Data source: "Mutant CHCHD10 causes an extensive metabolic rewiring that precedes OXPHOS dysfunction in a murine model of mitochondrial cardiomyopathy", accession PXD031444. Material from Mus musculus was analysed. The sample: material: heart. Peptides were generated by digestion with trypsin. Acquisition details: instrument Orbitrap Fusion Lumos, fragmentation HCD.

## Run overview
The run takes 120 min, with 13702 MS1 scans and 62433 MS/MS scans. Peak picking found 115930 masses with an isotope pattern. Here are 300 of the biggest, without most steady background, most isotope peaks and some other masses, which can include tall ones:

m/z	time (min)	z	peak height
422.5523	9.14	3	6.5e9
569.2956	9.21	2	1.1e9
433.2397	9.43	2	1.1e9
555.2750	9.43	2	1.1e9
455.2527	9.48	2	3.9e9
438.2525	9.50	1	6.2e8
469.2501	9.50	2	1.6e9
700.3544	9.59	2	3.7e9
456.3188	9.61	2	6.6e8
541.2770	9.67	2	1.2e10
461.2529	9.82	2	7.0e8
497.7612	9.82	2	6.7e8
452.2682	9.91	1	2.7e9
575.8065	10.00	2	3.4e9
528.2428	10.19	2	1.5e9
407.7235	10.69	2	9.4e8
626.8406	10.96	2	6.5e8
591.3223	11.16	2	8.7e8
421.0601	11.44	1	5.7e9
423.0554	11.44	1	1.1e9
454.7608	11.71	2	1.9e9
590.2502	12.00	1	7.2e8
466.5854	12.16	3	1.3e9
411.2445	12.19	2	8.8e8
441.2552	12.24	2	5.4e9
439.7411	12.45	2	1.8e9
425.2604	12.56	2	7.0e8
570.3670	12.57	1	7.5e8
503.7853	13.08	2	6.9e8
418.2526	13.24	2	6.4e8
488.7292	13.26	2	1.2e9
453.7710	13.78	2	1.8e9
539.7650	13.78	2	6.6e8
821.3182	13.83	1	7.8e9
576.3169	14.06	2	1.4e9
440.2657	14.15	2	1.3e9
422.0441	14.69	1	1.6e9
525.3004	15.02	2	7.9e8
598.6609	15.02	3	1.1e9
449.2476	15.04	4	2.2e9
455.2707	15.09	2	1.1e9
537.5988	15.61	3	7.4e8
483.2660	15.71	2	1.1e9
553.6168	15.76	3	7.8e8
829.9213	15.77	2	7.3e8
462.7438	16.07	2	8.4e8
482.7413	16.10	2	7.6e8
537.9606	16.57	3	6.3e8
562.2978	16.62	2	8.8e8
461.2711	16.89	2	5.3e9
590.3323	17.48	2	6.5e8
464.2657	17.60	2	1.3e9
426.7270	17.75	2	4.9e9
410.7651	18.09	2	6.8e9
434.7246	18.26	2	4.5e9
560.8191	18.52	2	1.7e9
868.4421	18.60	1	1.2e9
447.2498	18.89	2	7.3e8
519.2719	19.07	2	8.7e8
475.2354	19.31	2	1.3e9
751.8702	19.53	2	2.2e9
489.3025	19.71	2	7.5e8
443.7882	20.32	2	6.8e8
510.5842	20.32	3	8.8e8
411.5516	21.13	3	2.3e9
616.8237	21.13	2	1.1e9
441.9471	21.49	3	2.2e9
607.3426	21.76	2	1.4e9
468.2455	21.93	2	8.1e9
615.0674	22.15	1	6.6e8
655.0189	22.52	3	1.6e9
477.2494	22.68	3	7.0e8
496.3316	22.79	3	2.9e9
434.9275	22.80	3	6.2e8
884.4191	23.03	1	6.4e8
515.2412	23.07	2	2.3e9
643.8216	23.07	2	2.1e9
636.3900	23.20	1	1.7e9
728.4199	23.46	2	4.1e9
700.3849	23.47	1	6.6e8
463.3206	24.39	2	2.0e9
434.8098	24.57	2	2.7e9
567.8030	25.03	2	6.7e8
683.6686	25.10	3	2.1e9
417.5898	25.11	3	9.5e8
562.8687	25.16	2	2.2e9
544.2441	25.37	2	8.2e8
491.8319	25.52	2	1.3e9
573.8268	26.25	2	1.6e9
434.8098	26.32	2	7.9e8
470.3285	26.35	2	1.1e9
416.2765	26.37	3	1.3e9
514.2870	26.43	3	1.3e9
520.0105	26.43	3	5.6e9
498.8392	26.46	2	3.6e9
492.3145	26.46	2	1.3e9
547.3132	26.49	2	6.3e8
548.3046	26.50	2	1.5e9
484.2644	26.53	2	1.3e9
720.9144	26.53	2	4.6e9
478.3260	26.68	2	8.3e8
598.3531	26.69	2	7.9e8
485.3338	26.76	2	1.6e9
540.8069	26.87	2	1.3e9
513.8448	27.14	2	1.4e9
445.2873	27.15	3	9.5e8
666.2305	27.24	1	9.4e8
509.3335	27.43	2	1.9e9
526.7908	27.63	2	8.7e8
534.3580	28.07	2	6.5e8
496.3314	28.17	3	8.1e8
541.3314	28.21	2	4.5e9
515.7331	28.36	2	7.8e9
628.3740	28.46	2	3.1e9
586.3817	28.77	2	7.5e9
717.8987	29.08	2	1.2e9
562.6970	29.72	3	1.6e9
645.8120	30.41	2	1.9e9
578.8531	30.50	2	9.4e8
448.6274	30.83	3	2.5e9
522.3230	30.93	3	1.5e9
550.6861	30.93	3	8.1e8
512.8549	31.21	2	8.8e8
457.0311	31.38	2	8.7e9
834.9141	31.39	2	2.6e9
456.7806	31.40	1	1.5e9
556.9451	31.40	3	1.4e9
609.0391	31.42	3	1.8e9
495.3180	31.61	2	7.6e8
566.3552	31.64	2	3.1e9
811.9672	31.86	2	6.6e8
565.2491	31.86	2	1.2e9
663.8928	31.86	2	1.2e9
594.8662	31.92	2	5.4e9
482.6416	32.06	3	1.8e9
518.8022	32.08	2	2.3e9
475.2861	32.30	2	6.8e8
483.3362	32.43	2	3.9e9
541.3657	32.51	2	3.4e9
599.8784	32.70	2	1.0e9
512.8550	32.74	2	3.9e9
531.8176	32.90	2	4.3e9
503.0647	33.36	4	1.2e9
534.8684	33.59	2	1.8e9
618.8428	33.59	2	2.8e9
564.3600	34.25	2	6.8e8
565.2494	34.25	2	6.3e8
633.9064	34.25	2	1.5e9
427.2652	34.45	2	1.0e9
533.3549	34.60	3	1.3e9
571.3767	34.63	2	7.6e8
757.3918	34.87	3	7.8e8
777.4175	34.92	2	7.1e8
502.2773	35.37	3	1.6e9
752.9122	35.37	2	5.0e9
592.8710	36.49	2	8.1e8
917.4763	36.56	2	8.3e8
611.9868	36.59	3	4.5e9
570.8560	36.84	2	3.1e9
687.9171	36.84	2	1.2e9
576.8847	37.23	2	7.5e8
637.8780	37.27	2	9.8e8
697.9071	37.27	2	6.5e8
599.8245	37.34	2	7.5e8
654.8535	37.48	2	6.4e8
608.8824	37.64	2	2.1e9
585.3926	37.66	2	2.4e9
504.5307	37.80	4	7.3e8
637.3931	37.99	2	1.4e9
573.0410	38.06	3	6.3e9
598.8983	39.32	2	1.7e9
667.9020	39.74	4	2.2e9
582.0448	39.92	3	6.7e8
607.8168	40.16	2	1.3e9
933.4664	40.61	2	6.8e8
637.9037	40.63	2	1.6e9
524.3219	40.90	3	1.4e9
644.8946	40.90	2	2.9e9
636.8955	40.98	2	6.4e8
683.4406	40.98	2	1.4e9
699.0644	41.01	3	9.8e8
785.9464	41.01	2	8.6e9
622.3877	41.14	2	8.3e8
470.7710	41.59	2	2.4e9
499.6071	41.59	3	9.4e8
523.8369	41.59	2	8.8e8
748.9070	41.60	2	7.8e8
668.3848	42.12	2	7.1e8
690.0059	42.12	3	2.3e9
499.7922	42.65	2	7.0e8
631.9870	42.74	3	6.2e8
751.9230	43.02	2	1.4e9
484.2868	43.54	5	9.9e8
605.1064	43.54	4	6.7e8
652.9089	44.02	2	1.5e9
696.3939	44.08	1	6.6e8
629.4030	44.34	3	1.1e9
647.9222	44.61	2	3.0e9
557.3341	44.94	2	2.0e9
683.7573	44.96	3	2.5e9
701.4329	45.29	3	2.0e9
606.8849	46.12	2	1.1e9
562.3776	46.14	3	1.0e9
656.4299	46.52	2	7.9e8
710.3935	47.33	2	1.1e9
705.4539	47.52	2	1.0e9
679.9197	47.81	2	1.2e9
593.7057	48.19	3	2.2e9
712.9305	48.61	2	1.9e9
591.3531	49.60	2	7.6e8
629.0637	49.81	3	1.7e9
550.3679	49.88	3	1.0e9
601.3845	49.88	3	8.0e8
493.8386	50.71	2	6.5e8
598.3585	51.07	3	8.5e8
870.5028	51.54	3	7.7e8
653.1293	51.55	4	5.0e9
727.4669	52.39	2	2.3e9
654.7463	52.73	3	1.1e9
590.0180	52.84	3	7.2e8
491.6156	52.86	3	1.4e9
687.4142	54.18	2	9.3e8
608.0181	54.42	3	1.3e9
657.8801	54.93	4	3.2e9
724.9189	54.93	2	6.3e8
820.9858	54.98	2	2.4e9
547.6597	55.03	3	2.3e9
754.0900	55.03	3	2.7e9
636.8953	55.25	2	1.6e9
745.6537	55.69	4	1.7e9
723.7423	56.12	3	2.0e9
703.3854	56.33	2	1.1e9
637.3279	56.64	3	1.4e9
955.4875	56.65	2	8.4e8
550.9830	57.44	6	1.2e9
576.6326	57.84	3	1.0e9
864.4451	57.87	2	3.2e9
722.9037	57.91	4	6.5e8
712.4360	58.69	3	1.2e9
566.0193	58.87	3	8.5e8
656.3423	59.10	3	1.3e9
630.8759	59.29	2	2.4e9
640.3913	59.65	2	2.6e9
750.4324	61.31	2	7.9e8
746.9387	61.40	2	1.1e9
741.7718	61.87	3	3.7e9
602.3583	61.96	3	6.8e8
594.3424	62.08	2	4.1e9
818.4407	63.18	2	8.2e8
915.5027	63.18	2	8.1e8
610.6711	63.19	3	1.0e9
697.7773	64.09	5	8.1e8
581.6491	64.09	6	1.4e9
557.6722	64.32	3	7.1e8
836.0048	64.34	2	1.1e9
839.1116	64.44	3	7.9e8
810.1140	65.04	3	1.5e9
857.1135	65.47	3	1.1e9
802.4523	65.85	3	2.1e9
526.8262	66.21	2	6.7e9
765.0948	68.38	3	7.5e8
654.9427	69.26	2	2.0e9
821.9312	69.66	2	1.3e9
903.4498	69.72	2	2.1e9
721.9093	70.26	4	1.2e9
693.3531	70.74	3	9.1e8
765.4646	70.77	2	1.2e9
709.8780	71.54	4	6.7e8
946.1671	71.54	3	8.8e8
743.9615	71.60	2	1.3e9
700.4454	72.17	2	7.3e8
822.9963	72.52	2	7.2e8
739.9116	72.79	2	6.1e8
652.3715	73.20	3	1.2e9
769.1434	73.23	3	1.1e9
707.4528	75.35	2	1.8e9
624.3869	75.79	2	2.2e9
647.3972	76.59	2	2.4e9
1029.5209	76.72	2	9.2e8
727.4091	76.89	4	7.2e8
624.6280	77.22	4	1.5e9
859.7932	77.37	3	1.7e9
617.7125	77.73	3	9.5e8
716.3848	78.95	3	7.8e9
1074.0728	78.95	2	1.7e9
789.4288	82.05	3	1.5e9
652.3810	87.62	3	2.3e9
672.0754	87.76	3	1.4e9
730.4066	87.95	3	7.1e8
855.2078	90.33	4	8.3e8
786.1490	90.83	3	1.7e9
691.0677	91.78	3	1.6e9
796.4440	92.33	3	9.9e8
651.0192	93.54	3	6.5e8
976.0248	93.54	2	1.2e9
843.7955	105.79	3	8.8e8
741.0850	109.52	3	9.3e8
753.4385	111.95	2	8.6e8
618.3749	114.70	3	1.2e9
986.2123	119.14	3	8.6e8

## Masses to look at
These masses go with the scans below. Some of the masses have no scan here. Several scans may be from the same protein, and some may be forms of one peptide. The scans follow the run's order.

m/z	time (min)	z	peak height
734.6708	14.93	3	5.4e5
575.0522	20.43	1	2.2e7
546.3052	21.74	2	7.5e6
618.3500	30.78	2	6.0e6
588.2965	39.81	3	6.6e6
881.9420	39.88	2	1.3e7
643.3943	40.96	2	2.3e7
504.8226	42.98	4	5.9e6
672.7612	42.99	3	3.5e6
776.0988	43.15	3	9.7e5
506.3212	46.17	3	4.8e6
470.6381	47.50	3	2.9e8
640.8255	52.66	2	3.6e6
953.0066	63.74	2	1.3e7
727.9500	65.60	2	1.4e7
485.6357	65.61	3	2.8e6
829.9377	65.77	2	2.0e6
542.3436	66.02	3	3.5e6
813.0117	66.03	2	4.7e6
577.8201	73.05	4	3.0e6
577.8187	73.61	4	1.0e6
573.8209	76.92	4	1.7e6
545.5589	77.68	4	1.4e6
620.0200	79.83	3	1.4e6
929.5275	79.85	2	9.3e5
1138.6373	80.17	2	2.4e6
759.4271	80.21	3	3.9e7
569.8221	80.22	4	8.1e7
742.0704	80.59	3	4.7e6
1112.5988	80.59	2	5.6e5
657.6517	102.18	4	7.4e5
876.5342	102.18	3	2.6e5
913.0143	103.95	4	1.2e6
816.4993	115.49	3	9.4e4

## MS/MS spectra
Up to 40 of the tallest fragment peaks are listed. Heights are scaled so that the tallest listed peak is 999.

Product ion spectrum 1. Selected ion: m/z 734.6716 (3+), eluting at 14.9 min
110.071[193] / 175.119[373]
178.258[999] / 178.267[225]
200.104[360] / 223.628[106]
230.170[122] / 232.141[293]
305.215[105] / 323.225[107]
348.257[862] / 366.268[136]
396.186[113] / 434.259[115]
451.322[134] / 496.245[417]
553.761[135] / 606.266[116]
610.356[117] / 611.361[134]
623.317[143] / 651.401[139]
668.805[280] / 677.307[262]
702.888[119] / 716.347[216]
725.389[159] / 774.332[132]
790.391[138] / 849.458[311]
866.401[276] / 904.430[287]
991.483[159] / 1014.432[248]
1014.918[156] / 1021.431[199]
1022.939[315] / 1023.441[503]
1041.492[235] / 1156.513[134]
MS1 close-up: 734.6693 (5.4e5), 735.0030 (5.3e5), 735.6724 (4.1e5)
Proposed sequence: (+304.21)-TGC(+57.02)QDTEDTVESERDR
How sure: 0.90
Source protein: Leucine-rich repeat-containing protein 2 (Lrrc2, Q8VDB8)
Peak assignments:
175.119: y1
223.628: y3++
305.215: tag ion
396.186: y6++
496.245: y8++
553.761: y9++
623.317: b3
668.805: y11++
866.401: b5
991.483: y8

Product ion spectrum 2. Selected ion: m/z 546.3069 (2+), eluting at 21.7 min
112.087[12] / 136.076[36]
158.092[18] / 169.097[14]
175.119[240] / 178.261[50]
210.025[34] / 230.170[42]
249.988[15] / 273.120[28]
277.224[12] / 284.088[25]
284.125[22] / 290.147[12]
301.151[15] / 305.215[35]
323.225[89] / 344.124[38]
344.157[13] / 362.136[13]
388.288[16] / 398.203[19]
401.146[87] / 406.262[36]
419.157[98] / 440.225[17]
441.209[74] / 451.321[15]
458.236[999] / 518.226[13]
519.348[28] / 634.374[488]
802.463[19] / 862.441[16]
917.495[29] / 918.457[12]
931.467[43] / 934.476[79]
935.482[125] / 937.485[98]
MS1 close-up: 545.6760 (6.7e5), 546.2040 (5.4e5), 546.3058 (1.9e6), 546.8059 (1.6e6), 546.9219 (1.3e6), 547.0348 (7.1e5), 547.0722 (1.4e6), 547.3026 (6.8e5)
Proposed sequence: (+304.21)-TLDPADR
How sure: 0.99
Source protein: Integrin alpha-7 (Itga7, Q61738)
Peak assignments:
112.087: immonium R-NH3
158.092: y1-NH3
169.097: int PA
175.119: y1
273.120: y2-NH3
284.125: int DPA
290.147: y2
305.215: tag ion
344.157: y3-NH3
406.262: b1
440.225: y4-H2O
441.209: y4-NH3
458.236: y4
519.348: b2
634.374: b3
802.463: b5
917.495: b6

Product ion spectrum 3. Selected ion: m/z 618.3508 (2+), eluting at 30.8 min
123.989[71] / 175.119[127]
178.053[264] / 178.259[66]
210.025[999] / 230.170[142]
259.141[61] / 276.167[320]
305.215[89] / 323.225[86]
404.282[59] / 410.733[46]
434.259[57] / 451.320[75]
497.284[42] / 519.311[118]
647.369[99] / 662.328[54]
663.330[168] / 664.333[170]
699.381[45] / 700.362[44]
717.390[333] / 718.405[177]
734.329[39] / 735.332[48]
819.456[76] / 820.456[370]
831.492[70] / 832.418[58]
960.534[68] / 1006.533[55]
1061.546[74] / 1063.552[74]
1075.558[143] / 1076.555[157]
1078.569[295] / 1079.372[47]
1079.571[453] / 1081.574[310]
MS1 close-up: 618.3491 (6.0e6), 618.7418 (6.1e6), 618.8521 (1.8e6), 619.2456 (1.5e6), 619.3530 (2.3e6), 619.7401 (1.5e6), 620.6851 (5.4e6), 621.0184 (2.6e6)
Proposed sequence: (+304.21)-VDQALETR
How sure: 0.99
Source protein: Integrin alpha-7 (Itga7, Q61738)
Peak assignments:
175.119: y1
259.141: y2-NH3
276.167: y2
305.215: tag ion
404.282: b1
519.311: b2
647.369: b3
699.381: y6-H2O
700.362: y6-NH3
717.390: y6
718.405: b4
831.492: b5
832.418: y7
960.534: b6

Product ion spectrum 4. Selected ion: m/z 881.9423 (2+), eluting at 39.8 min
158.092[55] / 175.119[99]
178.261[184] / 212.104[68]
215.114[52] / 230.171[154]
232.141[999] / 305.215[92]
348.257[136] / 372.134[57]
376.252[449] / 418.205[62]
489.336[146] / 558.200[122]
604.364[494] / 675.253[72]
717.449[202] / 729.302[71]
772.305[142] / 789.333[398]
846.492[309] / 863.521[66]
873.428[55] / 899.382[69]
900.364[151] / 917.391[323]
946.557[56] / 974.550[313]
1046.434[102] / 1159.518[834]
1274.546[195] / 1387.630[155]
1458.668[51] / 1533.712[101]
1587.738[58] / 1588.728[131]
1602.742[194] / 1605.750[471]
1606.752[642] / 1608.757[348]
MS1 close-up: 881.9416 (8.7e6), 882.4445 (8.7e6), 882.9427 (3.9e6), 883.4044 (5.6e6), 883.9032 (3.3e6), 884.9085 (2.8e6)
Proposed sequence: (+304.21)-AIDLEQPNC(+57.02)ADGR
How sure: 0.99
Source protein: Integrin alpha-7 (Itga7, Q61738)
Peak assignments:
158.092: y1-NH3
175.119: y1
212.104: int PN
215.114: y2-NH3
232.141: y2
305.215: tag ion
348.257: a1
372.134: int PNC(+57.02)
376.252: b1
418.205: y4
489.336: b2
558.200: int PNC(+57.02)AD
604.364: b3
675.253: y6-NH3
717.449: b4
772.305: y7-NH3
789.333: y7
846.492: b5
873.428: prec-NH3++
899.382: y8-H2O
900.364: y8-NH3
917.391: y8
946.557: a6
974.550: b6
1046.434: y9
1159.518: y10
1274.546: y11
1387.630: y12

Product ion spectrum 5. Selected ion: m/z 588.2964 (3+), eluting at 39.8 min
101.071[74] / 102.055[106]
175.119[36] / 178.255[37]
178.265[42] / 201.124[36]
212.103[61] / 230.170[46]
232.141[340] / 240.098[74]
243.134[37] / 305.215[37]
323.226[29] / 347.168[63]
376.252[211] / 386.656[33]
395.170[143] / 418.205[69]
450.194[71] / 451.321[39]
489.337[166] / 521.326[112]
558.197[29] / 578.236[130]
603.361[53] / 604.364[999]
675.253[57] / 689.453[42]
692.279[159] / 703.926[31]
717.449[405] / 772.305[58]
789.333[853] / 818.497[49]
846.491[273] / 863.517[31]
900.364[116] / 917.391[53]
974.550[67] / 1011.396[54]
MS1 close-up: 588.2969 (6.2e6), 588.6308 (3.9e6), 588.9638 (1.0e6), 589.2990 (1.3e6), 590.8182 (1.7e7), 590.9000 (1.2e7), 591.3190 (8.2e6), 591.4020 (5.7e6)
Same neutral mass as scan 4, in a different charge state and at about the same time. Recurring here: that scan's b4, b5, b6, y1, y2, y4, y7 and y8.
Proposed sequence: (+304.21)-AIDLEQPNC(+57.02)ADGR
How sure: 0.99
Source protein: Integrin alpha-7 (Itga7, Q61738)
Peak assignments:
101.071: immonium Q
102.055: immonium E
175.119: y1
212.103: int PN
232.141: y2
243.134: int LE
305.215: tag ion
347.168: y3
376.252: b1
386.656: y7-NH3++
395.170: y7++
418.205: y4
450.194: y8-H2O++
489.337: b2
558.197: int PNC(+57.02)AD
578.236: y5
604.364: b3
675.253: y6-NH3
689.453: a4
692.279: y6
717.449: b4
772.305: y7-NH3
789.333: y7
818.497: a5
846.491: b5
900.364: y8-NH3
917.391: y8
974.550: b6

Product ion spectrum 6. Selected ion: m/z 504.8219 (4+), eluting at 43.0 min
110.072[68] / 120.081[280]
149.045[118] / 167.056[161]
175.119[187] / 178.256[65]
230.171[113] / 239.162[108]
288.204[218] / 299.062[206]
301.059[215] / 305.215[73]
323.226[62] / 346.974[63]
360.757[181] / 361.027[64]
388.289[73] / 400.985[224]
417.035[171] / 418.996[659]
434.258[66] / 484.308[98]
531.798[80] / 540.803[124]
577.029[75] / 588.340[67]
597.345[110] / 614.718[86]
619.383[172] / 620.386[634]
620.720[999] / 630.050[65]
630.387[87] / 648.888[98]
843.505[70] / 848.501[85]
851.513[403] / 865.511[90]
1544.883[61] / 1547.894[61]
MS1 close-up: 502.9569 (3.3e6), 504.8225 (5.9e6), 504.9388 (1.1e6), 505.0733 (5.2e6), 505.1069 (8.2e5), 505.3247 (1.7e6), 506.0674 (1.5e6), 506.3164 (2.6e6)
Proposed sequence: (+304.21)-K(+304.21)TEITDK(+304.21)LR
How sure: 0.90
Source protein: RuvB-like 1 (Ruvbl1, P60122)
Peak assignments:
175.119: y1
288.204: y2
305.215: tag ion
360.757: y3++
484.308: b3++
577.029: b7+++
614.718: b8+++
648.888: b6++

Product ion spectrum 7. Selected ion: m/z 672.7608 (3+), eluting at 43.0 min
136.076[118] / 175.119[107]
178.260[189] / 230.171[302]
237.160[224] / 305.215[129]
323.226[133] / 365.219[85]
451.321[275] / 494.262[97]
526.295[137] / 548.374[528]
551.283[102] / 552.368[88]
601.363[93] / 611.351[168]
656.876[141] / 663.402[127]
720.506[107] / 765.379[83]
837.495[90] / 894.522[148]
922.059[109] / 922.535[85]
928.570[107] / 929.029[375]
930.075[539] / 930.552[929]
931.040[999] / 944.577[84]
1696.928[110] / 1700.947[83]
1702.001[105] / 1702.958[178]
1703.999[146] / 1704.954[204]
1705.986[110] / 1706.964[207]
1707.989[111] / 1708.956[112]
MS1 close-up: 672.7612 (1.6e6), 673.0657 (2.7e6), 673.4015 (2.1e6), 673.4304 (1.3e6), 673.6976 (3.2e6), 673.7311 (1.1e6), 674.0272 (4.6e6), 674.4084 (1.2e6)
Proposed sequence: (+304.21)-K(+304.21)TEITDK(+304.21)LR
How sure: 0.90
Source protein: RuvB-like 1 (Ruvbl1, P60122)
Peak assignments:
175.119: y1
305.215: tag ion
720.506: y3

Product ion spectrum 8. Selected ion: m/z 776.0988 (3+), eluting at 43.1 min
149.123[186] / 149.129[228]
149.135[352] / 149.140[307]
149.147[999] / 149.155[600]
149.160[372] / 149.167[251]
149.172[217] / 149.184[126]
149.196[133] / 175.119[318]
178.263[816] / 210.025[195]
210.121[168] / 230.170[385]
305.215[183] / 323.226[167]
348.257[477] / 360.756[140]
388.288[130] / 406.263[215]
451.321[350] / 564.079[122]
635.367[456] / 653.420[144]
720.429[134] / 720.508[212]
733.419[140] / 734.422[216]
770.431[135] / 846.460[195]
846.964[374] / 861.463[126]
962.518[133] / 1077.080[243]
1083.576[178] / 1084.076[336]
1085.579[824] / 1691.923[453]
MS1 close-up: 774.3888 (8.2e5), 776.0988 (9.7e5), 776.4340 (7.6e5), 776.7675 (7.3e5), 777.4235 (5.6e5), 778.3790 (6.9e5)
Proposed sequence: (+304.21)-TTQPETAEEVTDLK(+304.21)R
How sure: 0.90
Source protein: Shootin-1 (Shtn1, Q8K2Q9)
Peak assignments:
175.119: y1
305.215: tag ion
360.756: y3++
406.263: b1
635.367: b3
720.508: y3
733.419: y10++
770.431: prec-NH3+++
846.460: y12++
846.964: y12++ isotope
861.463: b5
962.518: b6
1691.923: y12

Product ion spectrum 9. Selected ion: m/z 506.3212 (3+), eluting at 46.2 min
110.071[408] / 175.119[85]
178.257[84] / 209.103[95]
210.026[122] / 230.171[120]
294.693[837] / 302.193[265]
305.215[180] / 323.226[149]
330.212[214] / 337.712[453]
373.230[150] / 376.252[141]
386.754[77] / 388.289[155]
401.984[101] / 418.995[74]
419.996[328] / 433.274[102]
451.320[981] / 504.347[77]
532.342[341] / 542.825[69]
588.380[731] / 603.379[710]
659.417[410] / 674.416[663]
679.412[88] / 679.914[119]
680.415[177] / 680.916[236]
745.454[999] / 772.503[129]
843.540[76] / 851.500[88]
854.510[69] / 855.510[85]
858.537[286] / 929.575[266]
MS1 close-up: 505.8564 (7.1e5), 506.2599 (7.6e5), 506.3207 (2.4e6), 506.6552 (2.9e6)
Proposed sequence: (+304.21)-QIQALAHK(+304.21)
How sure: 0.55
Runners-up: (+304.21)-QIQAALHK(+304.21) (confidence 0.10); (+304.21)-QLQAALHK(+304.21) (confidence 0.10)
Peak assignments (best match):
110.071: immonium H
209.103: int AH
294.693: y2++
305.215: tag ion
330.212: y3++
386.754: y4++
433.274: b1
451.320: y1
588.380: y2
659.417: y3
674.416: b3
745.454: b4
772.503: y4
843.540: y5
858.537: b5
929.575: b6

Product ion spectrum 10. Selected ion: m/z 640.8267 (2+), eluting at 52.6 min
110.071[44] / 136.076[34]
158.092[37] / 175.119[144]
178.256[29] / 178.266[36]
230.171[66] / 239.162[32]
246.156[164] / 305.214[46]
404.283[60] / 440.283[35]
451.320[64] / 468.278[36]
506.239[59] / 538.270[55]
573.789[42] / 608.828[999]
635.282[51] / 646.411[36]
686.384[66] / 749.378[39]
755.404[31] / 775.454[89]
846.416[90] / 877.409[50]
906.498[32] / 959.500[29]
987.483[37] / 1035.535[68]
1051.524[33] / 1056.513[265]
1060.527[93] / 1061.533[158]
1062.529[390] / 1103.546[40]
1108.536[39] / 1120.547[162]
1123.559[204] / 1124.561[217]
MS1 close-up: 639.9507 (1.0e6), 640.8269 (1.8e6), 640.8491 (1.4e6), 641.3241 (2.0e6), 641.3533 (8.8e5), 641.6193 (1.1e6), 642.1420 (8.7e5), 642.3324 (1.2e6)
Proposed sequence: (+304.21)-YFAC(+57.02)LM(+15.99)R
How sure: 0.90
Source protein: NADH dehydrogenase [ubiquinone] 1 beta subcomplex subunit 9 (Ndufb9, Q9CQJ8)
Peak assignments:
136.076: immonium Y
158.092: y1-NH3
175.119: y1
305.214: tag ion
440.283: a1
468.278: b1
608.828: prec-CH4SO++
686.384: b3
749.378: y6-CH4SO
846.416: b4
959.500: b5
Further peaks fit a co-eluting peptide: (+304.21)-VLEEMEAR (2+), giving y2 246.156, y4 506.239, y5 635.282, b3 646.411, b4 775.454, y7 877.409, b5 906.498, b6 1035.535

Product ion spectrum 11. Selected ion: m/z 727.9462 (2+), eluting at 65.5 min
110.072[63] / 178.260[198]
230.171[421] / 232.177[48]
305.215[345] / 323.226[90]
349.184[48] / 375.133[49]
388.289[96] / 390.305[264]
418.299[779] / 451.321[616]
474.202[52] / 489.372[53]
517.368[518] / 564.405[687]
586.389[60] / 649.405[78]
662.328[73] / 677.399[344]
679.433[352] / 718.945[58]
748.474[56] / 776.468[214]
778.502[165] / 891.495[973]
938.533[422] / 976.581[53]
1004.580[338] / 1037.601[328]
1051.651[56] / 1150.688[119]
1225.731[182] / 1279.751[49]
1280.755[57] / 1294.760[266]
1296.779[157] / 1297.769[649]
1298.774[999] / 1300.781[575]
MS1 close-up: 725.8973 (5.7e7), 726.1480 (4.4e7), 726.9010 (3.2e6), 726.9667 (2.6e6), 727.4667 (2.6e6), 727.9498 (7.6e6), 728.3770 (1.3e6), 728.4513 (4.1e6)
Proposed sequence: (+304.21)-LVC(+57.02)VDIK(+304.21)
How sure: 0.90
Source protein: Integrin alpha-7 (Itga7, Q61738)
Peak assignments:
305.215: tag ion
375.133: int C(+57.02)VD
390.305: a1
418.299: b1
451.321: y1
474.202: int VC(+57.02)VD
489.372: a2
517.368: b2
564.405: y2
649.405: a3
677.399: b3
679.433: y3
718.945: prec-H2O++
748.474: a4
776.468: b4
778.502: y4
891.495: b5
938.533: y5
976.581: a6
1004.580: b6
1037.601: y6

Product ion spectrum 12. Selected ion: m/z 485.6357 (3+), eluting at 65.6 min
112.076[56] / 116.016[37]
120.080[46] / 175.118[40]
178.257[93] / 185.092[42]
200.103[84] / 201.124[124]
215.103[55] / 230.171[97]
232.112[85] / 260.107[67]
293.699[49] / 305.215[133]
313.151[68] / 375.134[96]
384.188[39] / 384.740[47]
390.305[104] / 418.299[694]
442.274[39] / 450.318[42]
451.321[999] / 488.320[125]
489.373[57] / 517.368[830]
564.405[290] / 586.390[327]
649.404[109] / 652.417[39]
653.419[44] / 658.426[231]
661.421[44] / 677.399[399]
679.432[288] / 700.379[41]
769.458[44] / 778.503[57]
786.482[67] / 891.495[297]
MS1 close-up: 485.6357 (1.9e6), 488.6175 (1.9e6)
Same neutral mass as scan 11, at another charge and at about the same time. Shared peaks include that scan's b1, b2, b3, b5, y1, y2, y3 and y4.
Proposed sequence: (+304.21)-LVC(+57.02)VDIK(+304.21)
How sure: 0.99
Source protein: Integrin alpha-7 (Itga7, Q61738)
Peak assignments:
215.103: int VD
232.112: int VC(+57.02)-CO
260.107: int VC(+57.02)
305.215: tag ion
375.134: int C(+57.02)VD
390.305: a1
418.299: b1
451.321: y1
489.373: a2
517.368: b2
564.405: y2
649.404: a3
661.421: y3-H2O
677.399: b3
679.432: y3
778.503: y4
891.495: b5

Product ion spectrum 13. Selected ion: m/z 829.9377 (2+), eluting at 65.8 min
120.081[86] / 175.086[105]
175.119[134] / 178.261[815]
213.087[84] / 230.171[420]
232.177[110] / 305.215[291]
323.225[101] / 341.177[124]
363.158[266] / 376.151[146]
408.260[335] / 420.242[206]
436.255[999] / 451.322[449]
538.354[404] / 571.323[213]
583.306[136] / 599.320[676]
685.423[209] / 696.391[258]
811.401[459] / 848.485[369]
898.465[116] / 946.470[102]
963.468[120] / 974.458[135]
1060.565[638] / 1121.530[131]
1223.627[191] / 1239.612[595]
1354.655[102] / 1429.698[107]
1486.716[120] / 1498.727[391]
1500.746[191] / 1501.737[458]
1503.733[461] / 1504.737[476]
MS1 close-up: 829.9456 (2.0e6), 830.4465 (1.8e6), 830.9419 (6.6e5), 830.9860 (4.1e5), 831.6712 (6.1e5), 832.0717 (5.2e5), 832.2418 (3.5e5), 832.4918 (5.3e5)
Proposed sequence: (+304.21)-MYPDYFSK(+304.21)
How sure: 0.90
Source protein: NADH dehydrogenase [ubiquinone] 1 beta subcomplex subunit 9 (Ndufb9, Q9CQJ8)
Peak assignments:
120.081: immonium F
213.087: int PD
305.215: tag ion
376.151: int YPD
408.260: a1
436.255: b1
451.322: y1
538.354: y2
571.323: a2
599.320: b2
685.423: y3
811.401: b4
848.485: y4
946.470: a5
974.458: b5
1060.565: y6
1121.530: b6
1223.627: y7

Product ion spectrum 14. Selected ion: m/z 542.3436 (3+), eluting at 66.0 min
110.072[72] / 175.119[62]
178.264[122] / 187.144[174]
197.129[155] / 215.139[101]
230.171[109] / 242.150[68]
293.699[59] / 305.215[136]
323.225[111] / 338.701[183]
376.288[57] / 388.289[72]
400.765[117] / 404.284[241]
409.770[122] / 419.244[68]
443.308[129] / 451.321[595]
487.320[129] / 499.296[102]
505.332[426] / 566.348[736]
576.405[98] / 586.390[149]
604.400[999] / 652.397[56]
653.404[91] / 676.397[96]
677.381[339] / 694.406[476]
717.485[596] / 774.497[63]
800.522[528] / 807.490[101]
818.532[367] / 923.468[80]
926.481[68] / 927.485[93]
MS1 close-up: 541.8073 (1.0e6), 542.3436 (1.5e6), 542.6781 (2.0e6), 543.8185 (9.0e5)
Proposed sequence: (+304.21)-VTVLTLQDK(+304.21)
How sure: 0.99
Source protein: SUMO-activating enzyme subunit 2 (Uba2, Q9Z1F9)
Peak assignments:
187.144: int LT-CO
197.129: int LT-H2O
215.139: int LT
242.150: int LQ
305.215: tag ion
338.701: y3-H2O++
376.288: a1
404.284: b1
451.321: y1
487.320: b2-H2O
505.332: b2
566.348: y2
576.405: a3
586.390: b3-H2O
604.400: b3
676.397: y3-H2O
677.381: y3-NH3
694.406: y3
717.485: b4
800.522: b5-H2O
807.490: y4
818.532: b5

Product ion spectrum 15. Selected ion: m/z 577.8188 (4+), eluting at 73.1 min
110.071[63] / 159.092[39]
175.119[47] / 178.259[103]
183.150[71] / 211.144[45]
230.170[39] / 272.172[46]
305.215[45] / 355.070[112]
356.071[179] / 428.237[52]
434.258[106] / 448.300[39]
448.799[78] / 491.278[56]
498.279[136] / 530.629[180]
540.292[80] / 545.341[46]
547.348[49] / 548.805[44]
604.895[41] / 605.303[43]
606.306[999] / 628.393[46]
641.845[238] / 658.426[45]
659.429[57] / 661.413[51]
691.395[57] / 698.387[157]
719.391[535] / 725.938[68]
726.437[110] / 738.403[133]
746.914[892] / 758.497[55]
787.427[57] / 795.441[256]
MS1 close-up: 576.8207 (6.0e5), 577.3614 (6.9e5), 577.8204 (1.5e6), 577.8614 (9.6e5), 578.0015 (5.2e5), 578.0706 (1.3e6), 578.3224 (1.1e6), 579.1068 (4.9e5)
Proposed sequence: (+304.21)-EGDLPPLWW(+31.99)HIVTRPR
How sure: 0.80
Runners-up: (+304.21)-EGDLPPLW(+31.99)WHIVTRPR (confidence 0.05)
The fragments leave the site open.
Source protein: NADH dehydrogenase [ubiquinone] 1 beta subcomplex subunit 9 (Ndufb9, Q9CQJ8)
Peak assignments (best match):
110.071: immonium H
159.092: immonium W
175.119: y1
183.150: int LP-CO
211.144: int LP
272.172: y2
305.215: tag ion
434.258: b1
491.278: b2
498.279: y11+++
530.629: y12+++
540.292: y8-NH3++
548.805: y8++
606.306: b3
628.393: y5
641.845: y9++
691.395: a4
698.387: y10++
719.391: b4
738.403: y11-NH3++
746.914: y11++
795.441: y12++

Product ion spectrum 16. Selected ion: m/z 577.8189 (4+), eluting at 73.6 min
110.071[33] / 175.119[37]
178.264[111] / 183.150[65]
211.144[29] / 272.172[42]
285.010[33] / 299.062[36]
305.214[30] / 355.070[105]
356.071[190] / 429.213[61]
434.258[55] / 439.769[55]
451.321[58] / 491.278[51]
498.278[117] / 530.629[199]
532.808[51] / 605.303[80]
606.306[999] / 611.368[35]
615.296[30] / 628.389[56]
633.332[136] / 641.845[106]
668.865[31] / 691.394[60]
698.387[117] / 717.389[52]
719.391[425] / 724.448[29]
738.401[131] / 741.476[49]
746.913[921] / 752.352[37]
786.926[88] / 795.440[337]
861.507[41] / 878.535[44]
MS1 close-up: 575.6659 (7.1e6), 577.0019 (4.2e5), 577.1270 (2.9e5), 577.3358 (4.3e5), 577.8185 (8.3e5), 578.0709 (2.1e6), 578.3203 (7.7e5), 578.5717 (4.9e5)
Proposed sequence: (+304.21)-EGDLPPLW(+31.99)WHIVTRPR
How sure: 0.80
Runners-up: (+304.21)-EGDLPPLWW(+31.99)HIVTRPR (confidence 0.10)
The fragments leave the site open.
Source protein: NADH dehydrogenase [ubiquinone] 1 beta subcomplex subunit 9 (Ndufb9, Q9CQJ8)
Peak assignments (best match):
110.071: immonium H
175.119: y1
183.150: int LP-CO
211.144: int LP
272.172: y2
305.214: tag ion
429.213: int PLW(+31.99)
434.258: b1
439.769: y7++
491.278: b2
498.278: y11+++
530.629: y12+++
532.808: y8++
606.306: b3
611.368: y5-NH3
615.296: int PLW(+31.99)W
628.389: y5
633.332: y9-NH3++
641.845: y9++
691.394: a4
698.387: y10++
719.391: b4
724.448: y6-NH3
738.401: y11-NH3++
741.476: y6
746.913: y11++
752.352: int PLW(+31.99)WH
786.926: y12-NH3++
795.440: y12++
861.507: y7-NH3
878.535: y7

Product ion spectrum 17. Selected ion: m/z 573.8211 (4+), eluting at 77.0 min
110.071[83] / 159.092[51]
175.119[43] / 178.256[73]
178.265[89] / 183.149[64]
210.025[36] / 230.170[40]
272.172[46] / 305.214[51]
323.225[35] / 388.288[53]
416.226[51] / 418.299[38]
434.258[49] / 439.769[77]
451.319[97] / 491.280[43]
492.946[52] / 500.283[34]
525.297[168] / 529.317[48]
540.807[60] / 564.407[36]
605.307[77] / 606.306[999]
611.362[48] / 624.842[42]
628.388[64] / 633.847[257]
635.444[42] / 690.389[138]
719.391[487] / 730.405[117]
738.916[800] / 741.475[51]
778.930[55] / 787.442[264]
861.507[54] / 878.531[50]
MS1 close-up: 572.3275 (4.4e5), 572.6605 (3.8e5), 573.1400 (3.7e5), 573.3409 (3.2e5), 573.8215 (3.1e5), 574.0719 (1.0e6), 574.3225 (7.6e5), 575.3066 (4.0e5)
Proposed sequence: (+304.21)-EGDLPPLWW(+15.99)HIVTRPR
How sure: 0.70
Runners-up: (+304.21)-EGDLPPLW(+15.99)WHIVTRPR (confidence 0.05)
The fragments leave the site open.
Source protein: NADH dehydrogenase [ubiquinone] 1 beta subcomplex subunit 9 (Ndufb9, Q9CQJ8), if the peptide is right
Peak assignments (best match):
110.071: immonium H
159.092: immonium W
175.119: y1
272.172: y2
305.214: tag ion
434.258: b1
439.769: y7++
491.280: b2
492.946: y11+++
525.297: y12+++
529.317: y4
540.807: y8++
606.306: b3
611.362: y5-NH3
624.842: y9-H2O++
628.388: y5
633.847: y9++
690.389: y10++
719.391: b4
730.405: y11-NH3++
738.916: y11++
741.475: y6
778.930: y12-NH3++
787.442: y12++
861.507: y7-NH3
878.531: y7

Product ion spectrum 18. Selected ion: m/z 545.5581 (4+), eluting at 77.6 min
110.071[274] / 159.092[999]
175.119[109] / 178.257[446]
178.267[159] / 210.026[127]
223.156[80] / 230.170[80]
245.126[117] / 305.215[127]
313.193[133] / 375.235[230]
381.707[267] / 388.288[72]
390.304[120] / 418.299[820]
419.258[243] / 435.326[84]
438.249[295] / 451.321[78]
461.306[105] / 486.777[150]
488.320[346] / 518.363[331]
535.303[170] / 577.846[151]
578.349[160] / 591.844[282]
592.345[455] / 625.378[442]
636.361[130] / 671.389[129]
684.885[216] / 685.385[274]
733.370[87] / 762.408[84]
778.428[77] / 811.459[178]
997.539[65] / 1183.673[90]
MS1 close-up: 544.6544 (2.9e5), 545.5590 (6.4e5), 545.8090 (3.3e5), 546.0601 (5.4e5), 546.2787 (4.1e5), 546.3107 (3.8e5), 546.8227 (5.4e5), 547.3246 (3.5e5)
Proposed sequence: (+304.21)-REGDLPPLWWHIVTR
How sure: 0.99
Source protein: NADH dehydrogenase [ubiquinone] 1 beta subcomplex subunit 9 (Ndufb9, Q9CQJ8)
Peak assignments:
110.071: immonium H
159.092: immonium W
175.119: y1
305.215: tag ion
313.193: y5++
375.235: y3
381.707: b4++
438.249: b5++
486.777: b6++
488.320: y4
535.303: b7++
591.844: b8++
625.378: y5
684.885: b9++
685.385: b9++ isotope
762.408: b4
811.459: y6
997.539: y7

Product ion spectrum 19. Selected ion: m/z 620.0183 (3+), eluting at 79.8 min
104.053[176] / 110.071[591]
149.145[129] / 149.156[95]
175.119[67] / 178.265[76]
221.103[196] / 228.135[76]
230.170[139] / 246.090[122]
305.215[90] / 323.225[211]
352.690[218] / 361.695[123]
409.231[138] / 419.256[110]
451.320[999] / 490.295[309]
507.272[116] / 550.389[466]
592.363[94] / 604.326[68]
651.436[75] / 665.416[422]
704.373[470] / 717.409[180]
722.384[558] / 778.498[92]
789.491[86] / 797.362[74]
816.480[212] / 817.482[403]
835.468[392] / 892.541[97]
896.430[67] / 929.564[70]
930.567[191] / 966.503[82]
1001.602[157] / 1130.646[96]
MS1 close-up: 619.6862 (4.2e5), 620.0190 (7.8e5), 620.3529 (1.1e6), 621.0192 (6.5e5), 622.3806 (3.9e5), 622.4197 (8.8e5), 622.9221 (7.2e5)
Proposed sequence: (+304.21)-NAMTLMNLDVK(+304.21)
How sure: 0.99
Source protein: Protein mono-ADP-ribosyltransferase PARP3 (Parp3, Q3ULW8)
Peak assignments:
104.053: immonium M
228.135: int NL
246.090: int MN
305.215: tag ion
419.256: b1
451.320: y1
490.295: b2
550.389: y2
665.416: y3
704.373: b4-H2O
722.384: b4
778.498: y4
835.468: b5
892.541: y5
966.503: b6

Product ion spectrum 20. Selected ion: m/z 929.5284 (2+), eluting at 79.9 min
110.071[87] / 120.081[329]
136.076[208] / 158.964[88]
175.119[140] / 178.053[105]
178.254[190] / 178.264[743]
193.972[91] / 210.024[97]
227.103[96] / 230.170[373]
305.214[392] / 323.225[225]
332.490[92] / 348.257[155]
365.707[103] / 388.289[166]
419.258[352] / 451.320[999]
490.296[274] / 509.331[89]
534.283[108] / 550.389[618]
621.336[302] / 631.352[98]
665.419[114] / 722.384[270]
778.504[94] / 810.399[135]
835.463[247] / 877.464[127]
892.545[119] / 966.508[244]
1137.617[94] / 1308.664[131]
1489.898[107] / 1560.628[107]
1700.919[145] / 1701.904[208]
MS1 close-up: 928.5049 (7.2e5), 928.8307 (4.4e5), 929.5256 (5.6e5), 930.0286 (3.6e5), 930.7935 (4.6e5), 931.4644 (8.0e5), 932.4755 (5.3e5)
Same neutral mass as scan 19, in a different charge state and at about the same time. Recurring here: scan 19's b4, b5, b6, y1, y2, y3, y4 and y5.
Proposed sequence: (+304.21)-NAMTLMNLDVK(+304.21)
How sure: 0.99
Source protein: Protein mono-ADP-ribosyltransferase PARP3 (Parp3, Q3ULW8)
Peak assignments:
305.214: tag ion
419.258: b1
451.320: y1
490.296: b2
550.389: y2
621.336: b3
665.419: y3
722.384: b4
778.504: y4
835.463: b5
892.545: y5
966.508: b6
1308.664: b9

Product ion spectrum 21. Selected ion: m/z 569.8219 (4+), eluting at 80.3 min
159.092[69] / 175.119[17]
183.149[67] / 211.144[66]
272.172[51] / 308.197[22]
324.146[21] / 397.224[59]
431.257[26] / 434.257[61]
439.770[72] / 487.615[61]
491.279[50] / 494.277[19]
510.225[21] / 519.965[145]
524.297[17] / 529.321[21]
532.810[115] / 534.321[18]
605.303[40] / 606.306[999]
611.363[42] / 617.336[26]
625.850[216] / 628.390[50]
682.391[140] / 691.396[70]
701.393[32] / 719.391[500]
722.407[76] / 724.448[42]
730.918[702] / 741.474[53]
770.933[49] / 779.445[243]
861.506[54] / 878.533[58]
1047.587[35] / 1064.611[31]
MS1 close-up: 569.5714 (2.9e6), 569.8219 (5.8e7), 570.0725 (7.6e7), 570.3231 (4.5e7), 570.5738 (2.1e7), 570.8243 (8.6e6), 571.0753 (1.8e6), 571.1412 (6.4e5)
Proposed sequence: (+304.21)-EGDLPPLWWHIVTRPR
How sure: 0.99
Source protein: NADH dehydrogenase [ubiquinone] 1 beta subcomplex subunit 9 (Ndufb9, Q9CQJ8)
Peak assignments:
159.092: immonium W
175.119: y1
183.149: int LP-CO
211.144: int LP
272.172: y2
308.197: int LPP
324.146: int WH
397.224: int PLW
431.257: y7-NH3++
434.257: b1
439.770: y7++
487.615: y11+++
491.279: b2
494.277: int PPLW
510.225: int WWH
519.965: y12+++
524.297: y8-NH3++
529.321: y4
532.810: y8++
606.306: b3
611.363: y5-NH3
617.336: y9-NH3++
625.850: y9++
628.390: y5
682.391: y10++
691.396: a4
701.393: b15+++
719.391: b4
722.407: y11-NH3++
724.448: y6-NH3
730.918: y11++
741.474: y6
770.933: y12-NH3++
779.445: y12++
861.506: y7-NH3
878.533: y7
1047.587: y8-NH3
1064.611: y8

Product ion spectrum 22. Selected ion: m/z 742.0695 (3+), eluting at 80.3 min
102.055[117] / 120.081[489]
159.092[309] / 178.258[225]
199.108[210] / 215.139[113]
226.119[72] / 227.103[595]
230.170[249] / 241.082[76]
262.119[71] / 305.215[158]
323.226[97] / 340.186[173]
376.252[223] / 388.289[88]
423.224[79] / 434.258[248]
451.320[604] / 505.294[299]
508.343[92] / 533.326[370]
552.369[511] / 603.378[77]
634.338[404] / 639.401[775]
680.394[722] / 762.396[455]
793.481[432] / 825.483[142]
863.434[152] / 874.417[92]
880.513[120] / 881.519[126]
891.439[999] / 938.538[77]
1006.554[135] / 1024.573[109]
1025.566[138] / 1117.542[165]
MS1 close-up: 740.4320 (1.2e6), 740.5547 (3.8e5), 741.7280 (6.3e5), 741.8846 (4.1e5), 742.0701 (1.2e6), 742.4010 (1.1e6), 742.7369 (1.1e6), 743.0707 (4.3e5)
Proposed sequence: (+304.21)-EVFISGSFNNWSTK(+304.21)
How sure: 0.99
Source protein: 5'-AMP-activated protein kinase subunit beta-2 (Prkab2, Q6PAM0)
Peak assignments:
102.055: immonium E
120.081: immonium F
159.092: immonium W
262.119: int FN
305.215: tag ion
434.258: b1
451.320: y1
533.326: b2
552.369: y2
639.401: y3
680.394: b3
793.481: b4
825.483: y4
880.513: b5
881.519: b5 isotope
1006.554: b7-H2O
1024.573: b7

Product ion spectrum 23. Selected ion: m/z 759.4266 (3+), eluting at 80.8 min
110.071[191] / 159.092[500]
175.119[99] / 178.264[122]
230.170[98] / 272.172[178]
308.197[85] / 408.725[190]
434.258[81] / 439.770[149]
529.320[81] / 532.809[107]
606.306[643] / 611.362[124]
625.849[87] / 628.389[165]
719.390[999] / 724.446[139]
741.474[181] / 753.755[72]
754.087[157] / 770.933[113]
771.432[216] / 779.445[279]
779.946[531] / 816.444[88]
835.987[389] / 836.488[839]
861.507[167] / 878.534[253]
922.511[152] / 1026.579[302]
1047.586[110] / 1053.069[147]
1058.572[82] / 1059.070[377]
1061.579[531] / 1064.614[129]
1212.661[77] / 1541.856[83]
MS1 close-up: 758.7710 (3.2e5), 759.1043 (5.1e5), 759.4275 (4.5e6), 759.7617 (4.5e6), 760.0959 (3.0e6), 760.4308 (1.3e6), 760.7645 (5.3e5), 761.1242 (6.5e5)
The same neutral mass as scan 21, at another charge and at about the same time. The peaks in common include scan 21's y5, y6, y7, y7++, y8, y8++, y9++ and y12++.
Proposed sequence: (+304.21)-EGDLPPLWWHIVTRPR
How sure: 0.99
Source protein: NADH dehydrogenase [ubiquinone] 1 beta subcomplex subunit 9 (Ndufb9, Q9CQJ8)
Peak assignments:
110.071: immonium H
159.092: immonium W
175.119: y1
272.172: y2
308.197: int LPP
434.258: b1
439.770: y7++
529.320: y4
532.809: y8++
606.306: b3
611.362: y5-NH3
625.849: y9++
628.389: y5
719.390: b4
724.446: y6-NH3
741.474: y6
753.755: prec-NH3+++
754.087: prec-NH3+++ isotope
770.933: y12-NH3++
779.445: y12++
816.444: b5
835.987: y13++
861.507: y7-NH3
878.534: y7
1026.579: b7
1047.586: y8-NH3
1064.614: y8
1212.661: b8

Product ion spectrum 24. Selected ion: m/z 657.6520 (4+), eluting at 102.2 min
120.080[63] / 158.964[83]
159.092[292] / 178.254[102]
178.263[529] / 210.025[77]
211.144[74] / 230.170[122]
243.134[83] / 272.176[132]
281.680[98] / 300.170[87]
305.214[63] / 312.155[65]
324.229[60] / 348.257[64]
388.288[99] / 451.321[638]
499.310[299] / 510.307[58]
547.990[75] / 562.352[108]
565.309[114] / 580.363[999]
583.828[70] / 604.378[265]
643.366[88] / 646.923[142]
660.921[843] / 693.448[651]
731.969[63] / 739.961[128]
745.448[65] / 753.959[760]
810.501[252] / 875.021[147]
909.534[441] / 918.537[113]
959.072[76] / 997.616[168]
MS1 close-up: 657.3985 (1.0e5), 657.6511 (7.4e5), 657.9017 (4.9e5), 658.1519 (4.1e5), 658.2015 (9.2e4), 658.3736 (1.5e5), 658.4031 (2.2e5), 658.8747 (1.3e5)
Proposed sequence: LNTHVK(+304.21)PLIWIESVIEK(+304.21)
How sure: 0.99
Source protein: AP-1 complex subunit mu-1 (Ap1m1, P35585)
Peak assignments:
159.092: immonium W
211.144: int PL
243.134: int IE
272.176: int IW-CO
281.680: y2-H2O++
300.170: int IW
305.214: tag ion
312.155: b3-NH3
324.229: int PLI
451.321: y1
499.310: b6++
510.307: int PLIW
562.352: y2-H2O
565.309: b5
580.363: y2
604.378: b8++
660.921: b9++
693.448: y3
745.448: b10-NH3++
753.959: b10++
810.501: b11++
875.021: b12++
909.534: b13-H2O++
918.537: b13++
959.072: b14-H2O++
997.616: b6

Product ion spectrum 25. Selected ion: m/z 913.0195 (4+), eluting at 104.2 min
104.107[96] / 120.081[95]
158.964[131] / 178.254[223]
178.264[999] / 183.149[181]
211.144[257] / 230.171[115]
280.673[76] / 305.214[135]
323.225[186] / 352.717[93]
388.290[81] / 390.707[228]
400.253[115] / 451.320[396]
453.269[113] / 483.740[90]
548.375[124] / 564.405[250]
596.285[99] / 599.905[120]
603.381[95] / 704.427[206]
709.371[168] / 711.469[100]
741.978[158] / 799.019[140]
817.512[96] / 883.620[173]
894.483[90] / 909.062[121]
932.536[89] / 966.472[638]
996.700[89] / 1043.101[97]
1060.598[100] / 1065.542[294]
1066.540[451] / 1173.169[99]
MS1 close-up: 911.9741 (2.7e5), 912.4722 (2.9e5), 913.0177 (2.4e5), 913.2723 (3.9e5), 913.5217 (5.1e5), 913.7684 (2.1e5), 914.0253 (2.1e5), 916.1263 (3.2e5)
Proposed sequence: (+304.21)-MC(+57.02)LAADVPLIESGTAGYLGQVTTIK(+304.21)K(+304.21)
How sure: 0.90
Source protein: SUMO-activating enzyme subunit 2 (Uba2, Q9Z1F9)
Peak assignments:
305.214: tag ion
451.320: y1
453.269: int PLIE
596.285: b2
599.905: y5++
709.371: b3
741.978: y8++
883.620: y2
966.472: b6
996.700: y3
1065.542: b7

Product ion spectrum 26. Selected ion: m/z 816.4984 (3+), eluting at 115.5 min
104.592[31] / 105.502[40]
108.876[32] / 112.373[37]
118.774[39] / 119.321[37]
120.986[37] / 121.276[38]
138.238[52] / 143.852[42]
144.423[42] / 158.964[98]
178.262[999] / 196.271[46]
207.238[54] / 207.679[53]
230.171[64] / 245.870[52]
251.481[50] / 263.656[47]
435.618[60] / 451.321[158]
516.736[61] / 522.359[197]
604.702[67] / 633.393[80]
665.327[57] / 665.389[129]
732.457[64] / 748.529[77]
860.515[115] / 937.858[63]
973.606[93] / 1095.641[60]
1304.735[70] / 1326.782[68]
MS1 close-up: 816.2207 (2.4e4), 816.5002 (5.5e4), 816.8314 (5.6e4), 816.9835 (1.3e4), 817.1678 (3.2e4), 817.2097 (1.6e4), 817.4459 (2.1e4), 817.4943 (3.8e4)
Proposed sequence: (+304.21)-LGTGVQLENLQELLLAK(+304.21)
How sure: 0.90
Source protein: Toll-like receptor 3 (Tlr3, Q99MB1)
Peak assignments:
451.321: y1
522.359: y2
633.393: b4
732.457: b5
748.529: y4
860.515: b6
973.606: b7

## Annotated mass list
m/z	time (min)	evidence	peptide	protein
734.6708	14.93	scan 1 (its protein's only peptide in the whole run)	(+304.21)-TGC(+57.02)QDTEDTVESERDR	Lrrc2 (rests on one peptide)
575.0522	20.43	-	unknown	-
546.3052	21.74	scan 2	(+304.21)-TLDPADR	Itga7
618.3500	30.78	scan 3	(+304.21)-VDQALETR	Itga7
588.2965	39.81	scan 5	(+304.21)-AIDLEQPNC(+57.02)ADGR	Itga7
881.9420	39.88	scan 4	(+304.21)-AIDLEQPNC(+57.02)ADGR	Itga7
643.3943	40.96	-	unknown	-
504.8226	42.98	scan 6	(+304.21)-K(+304.21)TEITDK(+304.21)LR	Ruvbl1
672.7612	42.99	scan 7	(+304.21)-K(+304.21)TEITDK(+304.21)LR	Ruvbl1
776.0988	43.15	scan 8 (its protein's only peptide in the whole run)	(+304.21)-TTQPETAEEVTDLK(+304.21)R	Shtn1 (rests on one peptide)
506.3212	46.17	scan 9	(+304.21)-QIQALAHK(+304.21) (uncertain)	-
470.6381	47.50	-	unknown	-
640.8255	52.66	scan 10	(+304.21)-YFAC(+57.02)LM(+15.99)R	Ndufb9
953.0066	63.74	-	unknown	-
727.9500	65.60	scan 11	(+304.21)-LVC(+57.02)VDIK(+304.21)	Itga7
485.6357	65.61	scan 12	(+304.21)-LVC(+57.02)VDIK(+304.21)	Itga7
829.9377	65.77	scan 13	(+304.21)-MYPDYFSK(+304.21)	Ndufb9
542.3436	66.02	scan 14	(+304.21)-VTVLTLQDK(+304.21)	Uba2
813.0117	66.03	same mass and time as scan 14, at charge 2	(+304.21)-VTVLTLQDK(+304.21)	Uba2
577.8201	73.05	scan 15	(+304.21)-EGDLPPLWW(+31.99)HIVTRPR (site uncertain)	Ndufb9
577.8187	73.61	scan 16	(+304.21)-EGDLPPLW(+31.99)WHIVTRPR (site uncertain)	Ndufb9
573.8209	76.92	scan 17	(+304.21)-EGDLPPLWW(+15.99)HIVTRPR (uncertain)	Ndufb9, if the peptide is right
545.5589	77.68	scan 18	(+304.21)-REGDLPPLWWHIVTR	Ndufb9
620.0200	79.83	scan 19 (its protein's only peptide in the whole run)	(+304.21)-NAMTLMNLDVK(+304.21)	Parp3 (rests on one peptide)
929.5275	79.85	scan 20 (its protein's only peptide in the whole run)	(+304.21)-NAMTLMNLDVK(+304.21)	Parp3 (rests on one peptide)
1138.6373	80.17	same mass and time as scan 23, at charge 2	(+304.21)-EGDLPPLWWHIVTRPR	Ndufb9
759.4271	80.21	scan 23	(+304.21)-EGDLPPLWWHIVTRPR	Ndufb9
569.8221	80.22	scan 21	(+304.21)-EGDLPPLWWHIVTRPR	Ndufb9
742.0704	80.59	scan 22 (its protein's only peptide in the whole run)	(+304.21)-EVFISGSFNNWSTK(+304.21)	Prkab2 (rests on one peptide)
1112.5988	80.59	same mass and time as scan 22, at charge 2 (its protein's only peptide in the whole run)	(+304.21)-EVFISGSFNNWSTK(+304.21)	Prkab2 (rests on one peptide)
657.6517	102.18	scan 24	LNTHVK(+304.21)PLIWIESVIEK(+304.21)	Ap1m1
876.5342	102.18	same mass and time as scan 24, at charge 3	LNTHVK(+304.21)PLIWIESVIEK(+304.21)	Ap1m1
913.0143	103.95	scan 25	(+304.21)-MC(+57.02)LAADVPLIESGTAGYLGQVTTIK(+304.21)K(+304.21)	Uba2
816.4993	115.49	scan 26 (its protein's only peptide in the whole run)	(+304.21)-LGTGVQLENLQELLLAK(+304.21)	Tlr3 (rests on one peptide)

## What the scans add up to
- Scans 2, 3, 4, 5, 11 and 12: 4 peptides of Integrin alpha-7 (Itga7, Q61738). These scans cover residues 150-157, 287-293 and 531-550 of its 1179 residues.
- Scans 10, 13, 15, 16, 18, 21 and 23: 4 peptides of NADH dehydrogenase [ubiquinone] 1 beta subcomplex subunit 9 (Ndufb9, Q9CQJ8). These scans cover residues 39-45, 114-121 and 159-175 of its 179 residues. Scan 17 may belong here too.
- Scans 14 and 25: 2 peptides of SUMO-activating enzyme subunit 2 (Uba2, Q9Z1F9). These scans cover residues 128-153 and 457-465 of its 638 residues.